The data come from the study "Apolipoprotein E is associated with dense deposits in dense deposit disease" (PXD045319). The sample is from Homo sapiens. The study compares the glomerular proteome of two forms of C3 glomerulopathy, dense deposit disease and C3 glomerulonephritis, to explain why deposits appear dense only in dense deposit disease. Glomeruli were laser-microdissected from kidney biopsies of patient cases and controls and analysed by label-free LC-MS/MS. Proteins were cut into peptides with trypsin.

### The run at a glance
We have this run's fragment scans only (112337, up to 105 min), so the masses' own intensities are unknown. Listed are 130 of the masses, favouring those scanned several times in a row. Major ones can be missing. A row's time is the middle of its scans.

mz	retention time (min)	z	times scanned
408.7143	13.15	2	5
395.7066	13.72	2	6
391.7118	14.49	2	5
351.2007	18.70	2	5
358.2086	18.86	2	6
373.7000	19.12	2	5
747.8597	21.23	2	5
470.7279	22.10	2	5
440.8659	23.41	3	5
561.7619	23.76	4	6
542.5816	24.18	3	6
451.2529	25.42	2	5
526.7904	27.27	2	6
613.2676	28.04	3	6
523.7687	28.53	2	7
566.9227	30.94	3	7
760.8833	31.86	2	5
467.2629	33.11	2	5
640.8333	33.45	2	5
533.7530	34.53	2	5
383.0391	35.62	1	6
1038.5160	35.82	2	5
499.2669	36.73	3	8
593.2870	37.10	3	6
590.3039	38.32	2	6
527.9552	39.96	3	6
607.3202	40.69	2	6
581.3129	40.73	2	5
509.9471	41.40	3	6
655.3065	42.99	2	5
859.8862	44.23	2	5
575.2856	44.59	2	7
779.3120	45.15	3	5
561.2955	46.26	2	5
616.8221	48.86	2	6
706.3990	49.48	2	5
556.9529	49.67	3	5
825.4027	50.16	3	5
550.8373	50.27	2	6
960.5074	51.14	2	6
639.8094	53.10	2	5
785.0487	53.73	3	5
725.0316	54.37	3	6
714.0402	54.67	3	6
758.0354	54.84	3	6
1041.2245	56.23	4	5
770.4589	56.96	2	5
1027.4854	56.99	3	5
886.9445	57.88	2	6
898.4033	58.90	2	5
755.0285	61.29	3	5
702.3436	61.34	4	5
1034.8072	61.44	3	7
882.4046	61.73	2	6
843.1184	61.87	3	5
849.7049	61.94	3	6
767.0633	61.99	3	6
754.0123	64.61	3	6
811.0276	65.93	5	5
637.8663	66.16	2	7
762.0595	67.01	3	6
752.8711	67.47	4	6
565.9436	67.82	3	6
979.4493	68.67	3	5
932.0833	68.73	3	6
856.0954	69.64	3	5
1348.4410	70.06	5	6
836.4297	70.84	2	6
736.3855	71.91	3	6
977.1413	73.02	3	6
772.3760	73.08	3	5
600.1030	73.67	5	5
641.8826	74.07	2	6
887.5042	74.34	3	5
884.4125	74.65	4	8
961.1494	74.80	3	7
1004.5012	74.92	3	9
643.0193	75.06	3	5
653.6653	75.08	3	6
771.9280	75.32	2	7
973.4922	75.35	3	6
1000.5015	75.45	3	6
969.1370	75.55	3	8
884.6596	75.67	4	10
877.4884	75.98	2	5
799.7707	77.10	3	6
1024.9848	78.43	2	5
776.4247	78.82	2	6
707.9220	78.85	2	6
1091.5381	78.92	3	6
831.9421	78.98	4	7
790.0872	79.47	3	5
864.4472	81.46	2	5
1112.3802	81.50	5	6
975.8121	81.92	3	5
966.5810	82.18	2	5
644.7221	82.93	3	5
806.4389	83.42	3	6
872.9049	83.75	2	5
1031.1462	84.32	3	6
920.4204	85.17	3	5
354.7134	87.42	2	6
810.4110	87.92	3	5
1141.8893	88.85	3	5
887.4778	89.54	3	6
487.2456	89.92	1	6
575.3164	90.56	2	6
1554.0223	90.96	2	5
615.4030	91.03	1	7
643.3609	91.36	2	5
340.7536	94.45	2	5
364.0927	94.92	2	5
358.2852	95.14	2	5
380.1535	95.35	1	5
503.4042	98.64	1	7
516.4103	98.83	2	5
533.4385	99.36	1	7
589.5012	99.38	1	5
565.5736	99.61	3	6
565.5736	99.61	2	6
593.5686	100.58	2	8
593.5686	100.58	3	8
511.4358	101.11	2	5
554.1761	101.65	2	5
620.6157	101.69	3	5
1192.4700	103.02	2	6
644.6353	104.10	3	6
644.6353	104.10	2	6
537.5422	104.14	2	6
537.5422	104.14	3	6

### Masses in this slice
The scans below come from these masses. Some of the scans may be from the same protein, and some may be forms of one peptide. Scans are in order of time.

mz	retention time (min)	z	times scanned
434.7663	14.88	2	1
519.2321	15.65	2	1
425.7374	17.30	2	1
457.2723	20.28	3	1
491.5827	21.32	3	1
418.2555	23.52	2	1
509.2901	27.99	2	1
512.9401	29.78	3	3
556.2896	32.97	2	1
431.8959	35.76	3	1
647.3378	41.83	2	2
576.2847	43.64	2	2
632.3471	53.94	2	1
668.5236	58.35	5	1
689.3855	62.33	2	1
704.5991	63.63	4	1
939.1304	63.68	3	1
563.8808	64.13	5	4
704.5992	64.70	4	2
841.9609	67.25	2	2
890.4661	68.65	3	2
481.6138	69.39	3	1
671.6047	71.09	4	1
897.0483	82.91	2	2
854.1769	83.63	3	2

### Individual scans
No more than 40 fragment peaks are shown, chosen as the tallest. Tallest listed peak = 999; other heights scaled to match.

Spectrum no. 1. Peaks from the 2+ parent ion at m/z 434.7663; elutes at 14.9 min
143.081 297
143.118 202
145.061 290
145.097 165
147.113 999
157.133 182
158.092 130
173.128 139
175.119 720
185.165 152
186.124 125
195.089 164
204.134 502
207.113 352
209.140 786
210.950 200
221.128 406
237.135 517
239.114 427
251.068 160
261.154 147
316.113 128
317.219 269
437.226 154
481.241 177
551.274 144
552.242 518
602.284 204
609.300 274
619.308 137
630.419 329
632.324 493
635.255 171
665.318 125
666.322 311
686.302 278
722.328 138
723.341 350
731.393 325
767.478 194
Annotated peaks:
147.113	y1
239.114	b2
481.241	b4
630.419	y5
767.478	y6
Candidate: THLELKK, good
Source protein: Allograft inflammatory factor 1 (AIF1, P55008)
Another precursor seems to contribute: HVAEDLGK, charge 2, m/z 434.73; its peaks: y2 204.134, b2 237.135, y3 317.219, b5 552.242, y6 632.324, y7 731.393

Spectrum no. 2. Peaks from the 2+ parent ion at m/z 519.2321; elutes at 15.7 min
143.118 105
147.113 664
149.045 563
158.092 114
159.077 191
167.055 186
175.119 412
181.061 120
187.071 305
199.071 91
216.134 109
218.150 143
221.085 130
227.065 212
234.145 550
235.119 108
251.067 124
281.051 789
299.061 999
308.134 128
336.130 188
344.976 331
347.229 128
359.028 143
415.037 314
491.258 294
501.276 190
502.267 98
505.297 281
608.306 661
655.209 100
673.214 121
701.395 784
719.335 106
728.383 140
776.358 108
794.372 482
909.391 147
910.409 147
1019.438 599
Annotated peaks:
147.113	y1
216.134	y2-H2O
227.065	b2-NH3
234.145	y2
347.229	y3
505.297	y5
608.306	y6
719.335	y7-H2O
776.358	y8-H2O
794.372	y8
909.391	y9
Candidate: QDGECGTLSK, firm
Source protein: Filaggrin-2 (FLG2, Q5D862), a common contaminant

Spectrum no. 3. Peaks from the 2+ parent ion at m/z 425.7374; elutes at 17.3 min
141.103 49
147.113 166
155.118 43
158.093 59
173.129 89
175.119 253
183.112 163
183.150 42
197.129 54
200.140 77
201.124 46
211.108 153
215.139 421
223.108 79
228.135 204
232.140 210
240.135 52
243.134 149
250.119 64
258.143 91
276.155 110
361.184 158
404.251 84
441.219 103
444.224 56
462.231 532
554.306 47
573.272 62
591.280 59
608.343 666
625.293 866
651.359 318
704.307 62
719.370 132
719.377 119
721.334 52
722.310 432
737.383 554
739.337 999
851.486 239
Annotated peaks:
147.113	y1
215.139	a2
243.134	b2
258.143	y2-H2O
276.155	y2
404.251	y3
608.343	y5
719.370	y6-H2O
737.383	y6
Candidate: LEGFKEK, firm
Source protein: Allograft inflammatory factor 1 (AIF1, P55008)
Another precursor seems to contribute: INYTEGR, charge 2, m/z 426.71; its peaks: y1 175.119, b2 228.135, y2 232.140, y3 361.184, y4 462.231, y5 625.293, y6 739.337

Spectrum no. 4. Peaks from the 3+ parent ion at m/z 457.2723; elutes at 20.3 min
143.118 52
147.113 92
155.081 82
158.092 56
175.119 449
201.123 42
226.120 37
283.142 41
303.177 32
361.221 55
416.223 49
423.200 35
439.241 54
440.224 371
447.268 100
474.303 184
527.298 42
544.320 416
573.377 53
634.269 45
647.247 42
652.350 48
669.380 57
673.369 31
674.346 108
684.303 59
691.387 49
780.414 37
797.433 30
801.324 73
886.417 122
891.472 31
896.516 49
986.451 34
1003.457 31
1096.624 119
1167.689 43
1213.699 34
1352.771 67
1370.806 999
Annotated peaks:
158.092	y1-NH3
175.119	y1
361.221	y3
474.303	y4
573.377	y5
652.350	b5-NH3
669.380	b5
780.414	b6-NH3
797.433	b6
896.516	b7
1096.624	b9
Candidate: LRRENQVLSVR, firm
Source protein: Bone marrow stromal antigen 2 (BST2, Q10589)
Another precursor seems to contribute: ESSSHHPGIAEFPSRGK, charge 4, m/z 456.48; its peaks: y1 147.113, y4 447.268, y5 544.320, y6 691.387, y8 891.472, b10 1003.457

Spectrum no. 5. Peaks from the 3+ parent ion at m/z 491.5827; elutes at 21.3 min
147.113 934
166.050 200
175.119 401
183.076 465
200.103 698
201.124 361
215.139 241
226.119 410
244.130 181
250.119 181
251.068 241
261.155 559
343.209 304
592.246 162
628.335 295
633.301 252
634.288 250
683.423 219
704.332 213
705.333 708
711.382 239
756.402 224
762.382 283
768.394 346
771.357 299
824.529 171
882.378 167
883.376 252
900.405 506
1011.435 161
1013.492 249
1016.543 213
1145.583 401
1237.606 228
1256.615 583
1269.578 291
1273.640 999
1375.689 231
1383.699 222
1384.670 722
Annotated peaks:
147.113	y1
183.076	b2-NH3
200.103	b2
244.130	y2-NH3
261.155	y2
1016.543	y8
1145.583	y9
1256.615	y10-NH3
1273.640	y10
1383.699	y11-H2O
1384.670	y11-NH3
Candidate: AQQEERLDEINK, good
Source protein: Allograft inflammatory factor 1 (AIF1, P55008)

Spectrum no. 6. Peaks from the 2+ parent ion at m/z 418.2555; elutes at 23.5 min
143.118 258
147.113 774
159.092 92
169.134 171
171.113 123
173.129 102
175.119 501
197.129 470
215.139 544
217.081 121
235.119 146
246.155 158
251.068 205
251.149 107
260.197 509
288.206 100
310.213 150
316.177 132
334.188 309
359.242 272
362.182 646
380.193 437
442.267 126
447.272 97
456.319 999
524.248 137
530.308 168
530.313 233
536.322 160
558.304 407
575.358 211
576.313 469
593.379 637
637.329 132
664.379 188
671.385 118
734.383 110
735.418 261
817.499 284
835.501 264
Annotated peaks:
147.113	y1
169.134	int. PV-CO
197.129	int. PV
215.139	a2
235.119	int. HP
251.149	int. LH
260.197	y2
310.213	int. PVL
334.188	int. HPV
362.182	b3-H2O
380.193	b3
447.272	int. LHPV
456.319	y4
558.304	b5-H2O
576.313	b5
593.379	y5
671.385	b6-H2O
835.501	precursor
Candidate: ELHPVLK, firm
Source protein: Filaggrin-2 (FLG2, Q5D862), a common contaminant

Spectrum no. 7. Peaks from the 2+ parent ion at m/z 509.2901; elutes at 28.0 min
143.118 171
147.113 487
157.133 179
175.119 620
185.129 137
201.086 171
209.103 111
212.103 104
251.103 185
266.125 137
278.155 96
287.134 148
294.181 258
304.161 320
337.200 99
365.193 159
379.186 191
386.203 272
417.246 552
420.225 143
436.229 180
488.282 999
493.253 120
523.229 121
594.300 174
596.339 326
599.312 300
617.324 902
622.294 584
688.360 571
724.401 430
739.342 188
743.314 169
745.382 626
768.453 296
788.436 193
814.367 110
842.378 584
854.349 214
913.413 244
Annotated peaks:
147.113	y1
294.181	y2
386.203	b3
596.339	b5
724.401	b6
Candidate: K(me)ENPLQFK, good
Source protein: Ezrin (EZR, P15311) (or a close relative)

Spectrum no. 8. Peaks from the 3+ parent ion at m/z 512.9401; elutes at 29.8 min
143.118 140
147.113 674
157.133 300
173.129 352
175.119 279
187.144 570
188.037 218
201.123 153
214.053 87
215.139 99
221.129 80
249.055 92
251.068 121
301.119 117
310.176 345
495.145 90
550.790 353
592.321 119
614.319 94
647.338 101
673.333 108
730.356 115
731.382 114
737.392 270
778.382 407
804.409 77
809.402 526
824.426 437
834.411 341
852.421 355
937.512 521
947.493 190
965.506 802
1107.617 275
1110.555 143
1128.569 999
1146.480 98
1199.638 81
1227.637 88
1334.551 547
Annotated peaks:
147.113	y1
310.176	y2
614.319	b10++
647.338	y10++
824.426	a7
834.411	b7-H2O
852.421	b7
937.512	a8
947.493	b8-H2O
965.506	b8
1110.555	b9-H2O
1128.569	b9
1199.638	a10
1227.637	b10
Candidate: SRK(me)ESYSIYVYK, fair or SRKE(me)SYSIYVYK, speculative or SR(me)KESYSIYVYK, speculative
Same sequence; the site is what is uncertain.
Source protein: Histone H2B type 1-J (H2BC11, P06899) (or a close relative)

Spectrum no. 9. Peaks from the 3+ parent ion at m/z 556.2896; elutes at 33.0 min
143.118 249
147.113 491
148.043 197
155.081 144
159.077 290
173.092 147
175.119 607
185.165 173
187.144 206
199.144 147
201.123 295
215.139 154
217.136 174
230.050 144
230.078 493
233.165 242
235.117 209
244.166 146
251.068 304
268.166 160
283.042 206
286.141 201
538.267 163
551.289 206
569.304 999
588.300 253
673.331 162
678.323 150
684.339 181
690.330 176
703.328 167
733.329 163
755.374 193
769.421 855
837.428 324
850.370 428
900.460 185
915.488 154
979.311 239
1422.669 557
Annotated peaks: none
Candidate: unidentified

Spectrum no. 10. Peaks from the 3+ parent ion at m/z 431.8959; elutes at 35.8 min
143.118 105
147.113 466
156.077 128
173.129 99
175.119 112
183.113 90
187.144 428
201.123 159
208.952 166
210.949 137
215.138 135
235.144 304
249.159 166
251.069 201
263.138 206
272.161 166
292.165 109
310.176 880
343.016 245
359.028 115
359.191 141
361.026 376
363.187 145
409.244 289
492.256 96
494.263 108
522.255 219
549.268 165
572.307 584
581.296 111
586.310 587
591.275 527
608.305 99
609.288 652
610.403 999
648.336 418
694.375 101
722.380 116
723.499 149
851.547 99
Annotated peaks:
147.113	y1
272.161	b2
292.165	y2-H2O
310.176	y2
359.191	b3
409.244	y3
494.263	a4
522.255	b4
572.307	y4
581.296	a5
591.275	b5-H2O
609.288	b5
Candidate: K(me)ESYSIYVYK, good
Source protein: Histone H2B type 1-J (H2BC11, P06899) (or a close relative)

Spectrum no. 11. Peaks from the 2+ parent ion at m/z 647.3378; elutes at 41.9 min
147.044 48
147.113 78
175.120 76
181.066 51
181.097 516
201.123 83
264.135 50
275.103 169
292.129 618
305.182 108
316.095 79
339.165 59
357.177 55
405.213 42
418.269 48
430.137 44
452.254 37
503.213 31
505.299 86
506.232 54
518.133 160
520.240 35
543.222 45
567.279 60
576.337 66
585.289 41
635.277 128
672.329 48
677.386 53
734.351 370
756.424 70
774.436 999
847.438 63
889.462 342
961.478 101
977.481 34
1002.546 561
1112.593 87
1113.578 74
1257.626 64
Annotated peaks:
147.113	y1
201.123	y2-NH3
264.135	a2
275.103	b2-NH3
292.129	b2
305.182	y3
357.177	int. QLD
405.213	b3
418.269	y4
503.213	b4-NH3
505.299	y5
520.240	b4
576.337	y6
677.386	y7
756.424	y8-H2O
774.436	y8
889.462	y9
1002.546	y10
1112.593	y11-H2O
1113.578	y11-NH3
Candidate: YQLDPTASISAK, firm
Source protein: Non-selective voltage-gated ion channel VDAC2 (VDAC2, P45880)

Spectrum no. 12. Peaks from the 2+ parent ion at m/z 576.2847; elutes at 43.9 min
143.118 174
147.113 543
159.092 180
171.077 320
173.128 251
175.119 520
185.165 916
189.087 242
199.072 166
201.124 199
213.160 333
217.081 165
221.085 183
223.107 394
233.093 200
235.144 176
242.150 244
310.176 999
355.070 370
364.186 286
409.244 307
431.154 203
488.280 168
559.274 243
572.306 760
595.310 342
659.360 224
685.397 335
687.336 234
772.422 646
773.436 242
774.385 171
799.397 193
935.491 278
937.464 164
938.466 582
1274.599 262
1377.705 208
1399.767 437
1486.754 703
Against scan 10, this peptide measures about 142.11 Da lighter. Shared peaks include scan 10's y1, y2, y3 and y4. Shifted by that mass: that scan's b3 to 217.081 (b2 here).
Annotated peaks:
147.113	y1
189.087	a2
199.072	b2-H2O
217.081	b2
310.176	y2
364.186	int. YSI
409.244	y3
572.306	y4
685.397	y5
772.422	y6
935.491	y7
Candidate: ESYSIYVYK, firm
Source protein: Histone H2B type 1-J (H2BC11, P06899) (or a close relative)
Another precursor seems to contribute: IQLVEEELDRAQER, charge 3, m/z 576.64; its peaks: y1 175.119, b2 242.150, y5 659.360, y6 774.385, y10 1274.599, y12 1486.754

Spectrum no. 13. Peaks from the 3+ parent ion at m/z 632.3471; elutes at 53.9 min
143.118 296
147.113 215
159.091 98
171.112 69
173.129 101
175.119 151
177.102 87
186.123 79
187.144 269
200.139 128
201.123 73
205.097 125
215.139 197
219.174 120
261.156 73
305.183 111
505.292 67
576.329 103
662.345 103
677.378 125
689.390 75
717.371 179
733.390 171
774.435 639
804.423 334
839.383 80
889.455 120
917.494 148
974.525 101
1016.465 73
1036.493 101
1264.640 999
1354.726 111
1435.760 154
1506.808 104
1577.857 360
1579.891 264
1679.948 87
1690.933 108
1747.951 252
Against scan 11, this peptide measures about 601.36 Da heavier. The peaks in common include scan 11's y1, y3, y5, y6, y7, y8 and y9.
Annotated peaks:
147.113	y1
177.102	a2
200.139	y2-H2O
201.123	y2-NH3
205.097	b2
305.183	y3
505.292	y5
576.329	y6
677.378	y7
774.435	y8
889.455	y9
1435.760	y13
1506.808	y14
1577.857	y15
1690.933	y16
1747.951	y17
Candidate: FGIAAK(me)YQLDPTASISAK, fair
Source protein: Non-selective voltage-gated ion channel VDAC2 (VDAC2, P45880), if the peptide is right

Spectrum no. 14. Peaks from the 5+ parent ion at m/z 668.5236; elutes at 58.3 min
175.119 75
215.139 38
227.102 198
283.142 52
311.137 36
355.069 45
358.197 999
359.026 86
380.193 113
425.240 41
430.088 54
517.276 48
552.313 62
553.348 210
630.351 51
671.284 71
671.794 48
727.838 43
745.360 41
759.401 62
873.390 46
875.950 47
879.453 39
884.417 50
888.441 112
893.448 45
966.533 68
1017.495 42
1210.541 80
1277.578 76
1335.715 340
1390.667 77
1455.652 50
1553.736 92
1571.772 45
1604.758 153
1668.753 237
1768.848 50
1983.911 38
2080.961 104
Annotated peaks:
175.119	y1
215.139	a2
380.193	b3
727.838	y11++
884.417	y14++
893.448	b16++
1210.541	y9
1277.578	y10-CH4SO
1390.667	b24-NH3++
1553.736	y12
1571.772	b14
1604.758	y13-CH4SO
1668.753	y13
1768.848	b16-NH3
1983.911	y16
2080.961	y17
Candidate: ELHPVLKNPDDPDTVDVIMHM(ox)LDRDHDR, good or ELHPVLKNPDDPDTVDVIM(ox)HMLDRDHDR, speculative
Same sequence; the site is what is uncertain.
Source protein: Filaggrin-2 (FLG2, Q5D862), a common contaminant

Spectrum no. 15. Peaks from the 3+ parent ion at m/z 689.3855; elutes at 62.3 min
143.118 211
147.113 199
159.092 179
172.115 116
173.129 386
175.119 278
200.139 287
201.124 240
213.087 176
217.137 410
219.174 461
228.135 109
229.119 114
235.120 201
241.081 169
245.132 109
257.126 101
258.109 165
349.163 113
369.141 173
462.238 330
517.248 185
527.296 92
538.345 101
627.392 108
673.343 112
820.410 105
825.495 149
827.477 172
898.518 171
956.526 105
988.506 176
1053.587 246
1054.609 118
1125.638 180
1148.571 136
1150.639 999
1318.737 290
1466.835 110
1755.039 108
Annotated peaks:
175.119	y1
217.137	a2
245.132	b2
257.126	int. AGQ
627.392	y5
827.477	y7
898.518	y8
1125.638	y10
1150.639	b11-H2O
1466.835	y13
Candidate: MIAGQVLDINLAAEPK(me)VNR, speculative
Source protein: Heterogeneous nuclear ribonucleoproteins C1/C2 (HNRNPC, P07910), if the peptide is right

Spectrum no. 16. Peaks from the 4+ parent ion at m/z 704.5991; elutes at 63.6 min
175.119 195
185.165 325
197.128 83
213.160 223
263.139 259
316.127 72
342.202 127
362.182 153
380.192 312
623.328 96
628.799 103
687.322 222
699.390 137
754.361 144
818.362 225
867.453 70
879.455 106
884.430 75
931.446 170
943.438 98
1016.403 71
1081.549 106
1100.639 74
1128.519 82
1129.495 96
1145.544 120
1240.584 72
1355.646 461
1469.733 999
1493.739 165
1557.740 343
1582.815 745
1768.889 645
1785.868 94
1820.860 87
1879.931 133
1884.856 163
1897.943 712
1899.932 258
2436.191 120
Relative to scan 14, this peptide measures about 523.21 Da lighter. The peaks in common include scan 14's b3 and y1. Moved by the same mass: scan 14's y9 to 687.322 (y5 here), y13 to 1145.544 (y9 here), y17 to 1557.740 (y13 here).
Annotated peaks:
175.119	y1
362.182	b3-H2O
380.192	b3
623.328	y5-CH4SO
687.322	y5
754.361	y6-CH4SO
818.362	y6
867.453	y7-CH4SO
884.430	b16-H2O++
931.446	y7
1081.549	y9-CH4SO
1128.519	y9-NH3
1145.544	y9
1493.739	y13-CH4SO
1557.740	y13
1785.868	b16
1884.856	y16
2436.191	y21
Candidate: ELHPVLKNPDDPDTVDVIMHM(ox)LDR, good
Source protein: Filaggrin-2 (FLG2, Q5D862), a common contaminant

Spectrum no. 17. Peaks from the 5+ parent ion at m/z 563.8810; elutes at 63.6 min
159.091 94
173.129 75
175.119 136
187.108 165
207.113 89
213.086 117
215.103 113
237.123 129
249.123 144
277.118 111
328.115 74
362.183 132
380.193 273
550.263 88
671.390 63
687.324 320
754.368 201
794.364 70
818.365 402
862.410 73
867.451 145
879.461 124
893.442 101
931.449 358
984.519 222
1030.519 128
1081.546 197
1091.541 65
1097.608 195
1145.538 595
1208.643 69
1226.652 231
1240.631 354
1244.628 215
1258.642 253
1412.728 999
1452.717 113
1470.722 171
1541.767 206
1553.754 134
The same neutral mass as scan 16, at another charge and at about the same time. The peaks in common include that scan's b3, y1, y5, y6, y7 and y9.
Annotated peaks:
175.119	y1
187.108	int. VD-CO
213.086	int. PD
215.103	int. VD
328.115	int. PDD
362.183	b3-H2O
380.193	b3
550.263	y4
671.390	b6-H2O
687.324	y5
754.368	y6-CH4SO
818.365	y6
867.451	y7-CH4SO
893.442	b16++
931.449	y7
1030.519	y8
1081.546	y9-CH4SO
1145.538	y9
1240.631	b11-H2O
1258.642	b11
1452.717	b13-H2O
1470.722	b13
1553.754	b14-H2O
Candidate: ELHPVLKNPDDPDTVDVIMHM(ox)LDR, good
Source protein: Filaggrin-2 (FLG2, Q5D862), a common contaminant

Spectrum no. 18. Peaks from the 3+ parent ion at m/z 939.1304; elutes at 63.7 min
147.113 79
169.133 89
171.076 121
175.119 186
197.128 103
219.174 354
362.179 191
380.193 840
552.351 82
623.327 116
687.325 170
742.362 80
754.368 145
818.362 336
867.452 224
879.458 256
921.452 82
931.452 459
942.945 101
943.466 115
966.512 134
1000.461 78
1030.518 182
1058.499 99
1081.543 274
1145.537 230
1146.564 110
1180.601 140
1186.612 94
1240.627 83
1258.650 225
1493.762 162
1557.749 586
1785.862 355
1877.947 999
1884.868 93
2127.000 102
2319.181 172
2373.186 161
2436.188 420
The same neutral mass as scan 17, at another charge and at about the same time. The peaks in common include scan 17's b3, b11, y1, y5, y6, y7, y8 and y9.
Annotated peaks:
169.133	int. PV-CO
175.119	y1
197.128	int. PV
362.179	b3-H2O
380.193	b3
552.351	int. PVLKN
623.327	y5-CH4SO
687.325	y5
754.368	y6-CH4SO
818.362	y6
867.452	y7-CH4SO
931.452	y7
942.945	y16++
1030.518	y8
1081.543	y9-CH4SO
1145.537	y9
1240.627	b11-H2O
1258.650	b11
1557.749	y13
1785.862	b16
1884.868	y16
2127.000	y18
2436.188	y21
Candidate: ELHPVLKNPDDPDTVDVIMHM(ox)LDR, good
Source protein: Filaggrin-2 (FLG2, Q5D862), a common contaminant

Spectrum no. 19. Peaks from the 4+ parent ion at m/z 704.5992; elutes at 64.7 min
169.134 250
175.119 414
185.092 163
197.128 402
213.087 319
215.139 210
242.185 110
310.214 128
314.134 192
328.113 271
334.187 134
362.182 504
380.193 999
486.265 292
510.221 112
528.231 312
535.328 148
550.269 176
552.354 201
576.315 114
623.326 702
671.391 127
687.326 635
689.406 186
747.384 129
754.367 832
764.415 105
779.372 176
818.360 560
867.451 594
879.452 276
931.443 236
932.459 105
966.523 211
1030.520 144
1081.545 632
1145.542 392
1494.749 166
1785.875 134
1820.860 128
Same precursor as scan 16. Shared peaks include scan 16's b3, b16, y1, y5, y6, y7 and y9.
Annotated peaks:
169.134	int. PV-CO
175.119	y1
185.092	int. PD-CO
197.128	int. PV
213.087	int. PD
215.139	a2
242.185	int. LK
310.214	int. PVL
314.134	int. PDT
328.113	int. PDD
334.187	int. HPV
362.182	b3-H2O
380.193	b3
486.265	y4-CH4SO
528.231	int. PDTVD
550.269	y4
552.354	int. PVLKN
576.315	b5
623.326	y5-CH4SO
671.391	b6-H2O
687.326	y5
689.406	b6
754.367	y6-CH4SO
779.372	y13++
818.360	y6
867.451	y7-CH4SO
931.443	y7
966.523	y8-CH4SO
1030.520	y8
1081.545	y9-CH4SO
1145.542	y9
1785.875	b16
1820.860	y16-CH4SO
Candidate: ELHPVLKNPDDPDTVDVIMHM(ox)LDR, good
Source protein: Filaggrin-2 (FLG2, Q5D862), a common contaminant

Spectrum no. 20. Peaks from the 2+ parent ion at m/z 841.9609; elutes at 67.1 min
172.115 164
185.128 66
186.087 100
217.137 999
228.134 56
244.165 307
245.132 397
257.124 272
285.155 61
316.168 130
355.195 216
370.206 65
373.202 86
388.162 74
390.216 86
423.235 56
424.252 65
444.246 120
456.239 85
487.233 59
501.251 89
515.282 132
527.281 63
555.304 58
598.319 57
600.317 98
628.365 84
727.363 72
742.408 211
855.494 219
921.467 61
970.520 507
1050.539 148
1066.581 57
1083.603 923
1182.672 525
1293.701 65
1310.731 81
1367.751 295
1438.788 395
Annotated peaks:
185.128	int. IA
186.087	int. GQ
217.137	a2
228.134	int. QV
244.165	y2
245.132	b2
257.124	int. AGQ
285.155	int. GQV
316.168	b3
355.195	y3-H2O
370.206	int. IAGQ
444.246	y4
501.251	b5
515.282	y5
600.317	b6
628.365	y6
742.408	y7
855.494	y8
970.520	y9
1066.581	y10-NH3
1083.603	y10
1182.672	y11
1367.751	y13
1438.788	y14
Candidate: MIAGQVLDINLAAEPK, firm
Source protein: Heterogeneous nuclear ribonucleoproteins C1/C2 (HNRNPC, P07910)

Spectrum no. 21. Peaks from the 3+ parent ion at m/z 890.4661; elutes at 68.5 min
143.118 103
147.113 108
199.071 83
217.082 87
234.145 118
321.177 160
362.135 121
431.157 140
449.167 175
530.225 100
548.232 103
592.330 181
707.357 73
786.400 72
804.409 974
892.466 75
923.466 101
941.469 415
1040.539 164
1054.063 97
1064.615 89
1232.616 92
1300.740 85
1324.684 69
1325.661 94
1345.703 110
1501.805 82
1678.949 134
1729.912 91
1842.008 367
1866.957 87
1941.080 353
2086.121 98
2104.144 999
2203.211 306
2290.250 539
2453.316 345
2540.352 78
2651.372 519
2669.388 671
Relative to scan 12, this peptide measures about 1517.82 Da heavier. Shared peaks include scan 12's b2 and y1. Moved by the same mass: that scan's y5 to 2203.211 (y19 here), y6 to 2290.250 (y20 here), y7 to 2453.316 (y21 here).
Annotated peaks:
147.113	y1
199.071	b2-H2O
217.082	b2
234.145	y2
321.177	y3
362.135	b3-H2O
449.167	b4-H2O
592.330	y6
707.357	y7
786.400	y8-H2O
804.409	y8
923.466	y9-H2O
941.469	y9
1040.539	y10
1232.616	b10
1324.684	y12
1345.703	b11
1501.805	b12
2203.211	y19
2290.250	y20
2453.316	y21
2540.352	y22
2669.388	precursor
Candidate: ESYSIYVYKVLK(fo)QVHPDTGISSK, good
Source protein: Histone H2B type 1-J (H2BC11, P06899) (or a close relative)

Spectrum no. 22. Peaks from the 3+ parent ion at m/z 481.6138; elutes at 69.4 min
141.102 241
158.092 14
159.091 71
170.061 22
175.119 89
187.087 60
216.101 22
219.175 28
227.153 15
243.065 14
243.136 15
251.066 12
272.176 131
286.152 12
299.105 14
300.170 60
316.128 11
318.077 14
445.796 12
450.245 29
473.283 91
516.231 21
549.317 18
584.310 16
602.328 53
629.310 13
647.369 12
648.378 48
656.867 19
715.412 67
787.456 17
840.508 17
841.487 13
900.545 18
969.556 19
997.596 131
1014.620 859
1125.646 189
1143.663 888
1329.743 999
Annotated peaks:
158.092	y1-NH3
159.091	imm(W)
175.119	y1
272.176	a2
286.152	y2-NH3
300.170	b2
316.128	int. WE
450.245	y3
549.317	y4
648.378	y5
656.867	y10-NH3++
787.456	y6-NH3
900.545	y7-NH3
997.596	y8-NH3
1014.620	y8
1125.646	y9-H2O
1143.663	y9
1329.743	y10
Candidate: LWEPLRVVFQR, firm
Source protein: Mas-related G-protein coupled receptor member F (MRGPRF, Q96AM1)

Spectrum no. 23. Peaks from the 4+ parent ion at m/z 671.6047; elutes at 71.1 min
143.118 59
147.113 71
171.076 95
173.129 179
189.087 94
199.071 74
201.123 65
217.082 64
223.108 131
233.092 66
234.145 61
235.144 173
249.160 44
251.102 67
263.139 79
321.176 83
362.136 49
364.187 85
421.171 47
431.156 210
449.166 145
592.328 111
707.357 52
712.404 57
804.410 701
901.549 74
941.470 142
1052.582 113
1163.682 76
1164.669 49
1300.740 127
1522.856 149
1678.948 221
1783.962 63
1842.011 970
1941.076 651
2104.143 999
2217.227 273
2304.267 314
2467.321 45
Annotated peaks:
143.118	imm(K(ac))
147.113	y1
173.129	int. SI-CO
189.087	a2
199.071	b2-H2O
201.123	int. SI
217.082	b2
223.108	int. SY-CO
233.092	int. SY-H2O
234.145	y2
235.144	int. YV-CO
251.102	int. SY
263.139	int. YV
321.176	y3
362.136	b3-H2O
364.187	int. YSI
449.166	b4-H2O
592.328	y6
707.357	y7
804.410	y8
941.470	y9
1052.582	y18++
1678.948	y15
1842.011	y16
1941.076	y17
2104.143	y18
2217.227	y19
2304.267	y20
2467.321	y21
Candidate: ESYSIYVYK(ac)VLKQVHPDTGISSK, tentative or ESYSIYVYKVLK(ac)QVHPDTGISSK, speculative
Same sequence; the site is what is uncertain.
Source protein: Histone H2B type 1-J (H2BC11, P06899) (or a close relative)

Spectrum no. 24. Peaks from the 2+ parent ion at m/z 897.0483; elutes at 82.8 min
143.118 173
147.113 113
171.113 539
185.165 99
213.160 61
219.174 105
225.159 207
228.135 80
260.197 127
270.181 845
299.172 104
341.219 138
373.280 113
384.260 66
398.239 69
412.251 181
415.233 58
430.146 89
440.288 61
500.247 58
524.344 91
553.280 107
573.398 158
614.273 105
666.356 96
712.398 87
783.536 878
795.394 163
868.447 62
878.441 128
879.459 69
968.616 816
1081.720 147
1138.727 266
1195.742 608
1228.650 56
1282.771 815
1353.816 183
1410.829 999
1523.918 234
Annotated peaks:
143.118	a2
147.113	y1
171.113	b2
185.165	int. VL-CO
213.160	int. VL
228.135	int. GGI
260.197	y2
270.181	b3
299.172	int. IGQ
341.219	int. AVLG
373.280	y3
440.288	b5
524.344	int. PLSLL
573.398	y5
712.398	b9
783.536	y7
968.616	y9
1138.727	y11
1195.742	y12
1282.771	y13
1353.816	y14
1410.829	y15
1523.918	y16
Candidate: VAVLGASGGIGQPLSLLLK, firm
Source protein: Malate dehydrogenase, mitochondrial (MDH2, P40926)

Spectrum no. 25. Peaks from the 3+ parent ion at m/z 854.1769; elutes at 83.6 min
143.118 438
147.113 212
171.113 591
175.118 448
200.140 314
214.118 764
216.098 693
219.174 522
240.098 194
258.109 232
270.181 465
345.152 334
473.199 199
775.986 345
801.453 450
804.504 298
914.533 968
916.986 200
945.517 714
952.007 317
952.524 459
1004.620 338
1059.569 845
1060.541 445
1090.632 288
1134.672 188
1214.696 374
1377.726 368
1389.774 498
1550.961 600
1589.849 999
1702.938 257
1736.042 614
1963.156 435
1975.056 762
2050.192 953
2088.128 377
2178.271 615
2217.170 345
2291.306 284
Annotated peaks:
143.118	a2
171.113	b2
175.118	y1
216.098	int. GAS
270.181	b3
775.986	y14++
914.533	y8
1550.961	y14
1736.042	y16
1963.156	y19
2050.192	y20
2178.271	y22
2291.306	y23
Candidate: VAVLGASGGIGQPLSLLLK(me)NSPLVSR, speculative
Source protein: Malate dehydrogenase, mitochondrial (MDH2, P40926), if the peptide is right

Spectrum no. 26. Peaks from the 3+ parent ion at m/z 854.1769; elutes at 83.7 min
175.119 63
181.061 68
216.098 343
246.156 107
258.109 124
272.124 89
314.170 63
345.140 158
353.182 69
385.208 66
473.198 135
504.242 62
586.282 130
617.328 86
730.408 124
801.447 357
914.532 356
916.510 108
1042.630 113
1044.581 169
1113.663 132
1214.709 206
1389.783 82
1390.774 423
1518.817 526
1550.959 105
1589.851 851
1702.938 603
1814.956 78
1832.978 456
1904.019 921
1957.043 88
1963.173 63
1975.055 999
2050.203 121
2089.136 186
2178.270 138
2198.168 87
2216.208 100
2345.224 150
Annotated peaks:
175.119	y1
914.532	y8
1550.959	y14
1963.173	y19
2050.203	y20
2178.270	y22
Candidate: VAVLGASGGIGQPLSLLLK(me)NSPLVSR, speculative
Source protein: Malate dehydrogenase, mitochondrial (MDH2, P40926), if the peptide is right

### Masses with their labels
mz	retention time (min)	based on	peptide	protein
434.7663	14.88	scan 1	THLELKK	AIF1
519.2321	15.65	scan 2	QDGECGTLSK	FLG2, a contaminant
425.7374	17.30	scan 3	LEGFKEK	AIF1
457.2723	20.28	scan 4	LRRENQVLSVR	BST2
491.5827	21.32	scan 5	AQQEERLDEINK	AIF1
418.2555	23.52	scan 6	ELHPVLK	FLG2, a contaminant
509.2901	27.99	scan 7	K(me)ENPLQFK	EZR (or a close relative)
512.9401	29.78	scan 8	SRK(me)ESYSIYVYK (site uncertain)	H2BC11 (or a close relative)
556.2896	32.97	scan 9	no label	-
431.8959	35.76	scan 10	K(me)ESYSIYVYK	H2BC11 (or a close relative)
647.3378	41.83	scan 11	YQLDPTASISAK	VDAC2
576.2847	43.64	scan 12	ESYSIYVYK	H2BC11 (or a close relative)
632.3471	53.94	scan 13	FGIAAK(me)YQLDPTASISAK (uncertain)	VDAC2, if the peptide is right
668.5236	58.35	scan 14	ELHPVLKNPDDPDTVDVIMHM(ox)LDRDHDR (site uncertain)	FLG2, a contaminant
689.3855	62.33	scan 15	MIAGQVLDINLAAEPK(me)VNR (only a guess)	HNRNPC, if the peptide is right
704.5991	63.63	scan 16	ELHPVLKNPDDPDTVDVIMHM(ox)LDR	FLG2, a contaminant
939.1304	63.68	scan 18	ELHPVLKNPDDPDTVDVIMHM(ox)LDR	FLG2, a contaminant
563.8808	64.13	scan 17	ELHPVLKNPDDPDTVDVIMHM(ox)LDR	FLG2, a contaminant
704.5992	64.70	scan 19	ELHPVLKNPDDPDTVDVIMHM(ox)LDR	FLG2, a contaminant
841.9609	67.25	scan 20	MIAGQVLDINLAAEPK	HNRNPC
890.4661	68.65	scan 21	ESYSIYVYKVLK(fo)QVHPDTGISSK	H2BC11 (or a close relative)
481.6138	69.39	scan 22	LWEPLRVVFQR	MRGPRF
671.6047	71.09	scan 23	ESYSIYVYK(ac)VLKQVHPDTGISSK (site uncertain)	H2BC11 (or a close relative)
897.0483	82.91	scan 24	VAVLGASGGIGQPLSLLLK	MDH2
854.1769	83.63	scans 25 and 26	VAVLGASGGIGQPLSLLLK(me)NSPLVSR (only a guess)	MDH2, if the peptide is right

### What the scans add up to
- Scans 1, 3 and 5: 3 peptides of Allograft inflammatory factor 1 (AIF1, P55008). These scans cover residues 18-29, 47-53 and 82-88 of its 147 residues.
- Scans 2, 6, 14, 16, 17, 18 and 19: 4 peptides of Filaggrin-2 (FLG2, Q5D862), a common contaminant. These scans cover residues 21-30 and 40-67 of its 2391 residues.
- Scans 8, 10, 12, 21 and 23: 4 peptides of Histone H2B type 1-J (H2BC11, P06899). These scans cover residues 33-58 of its 126 residues. Each could also come from a close relative.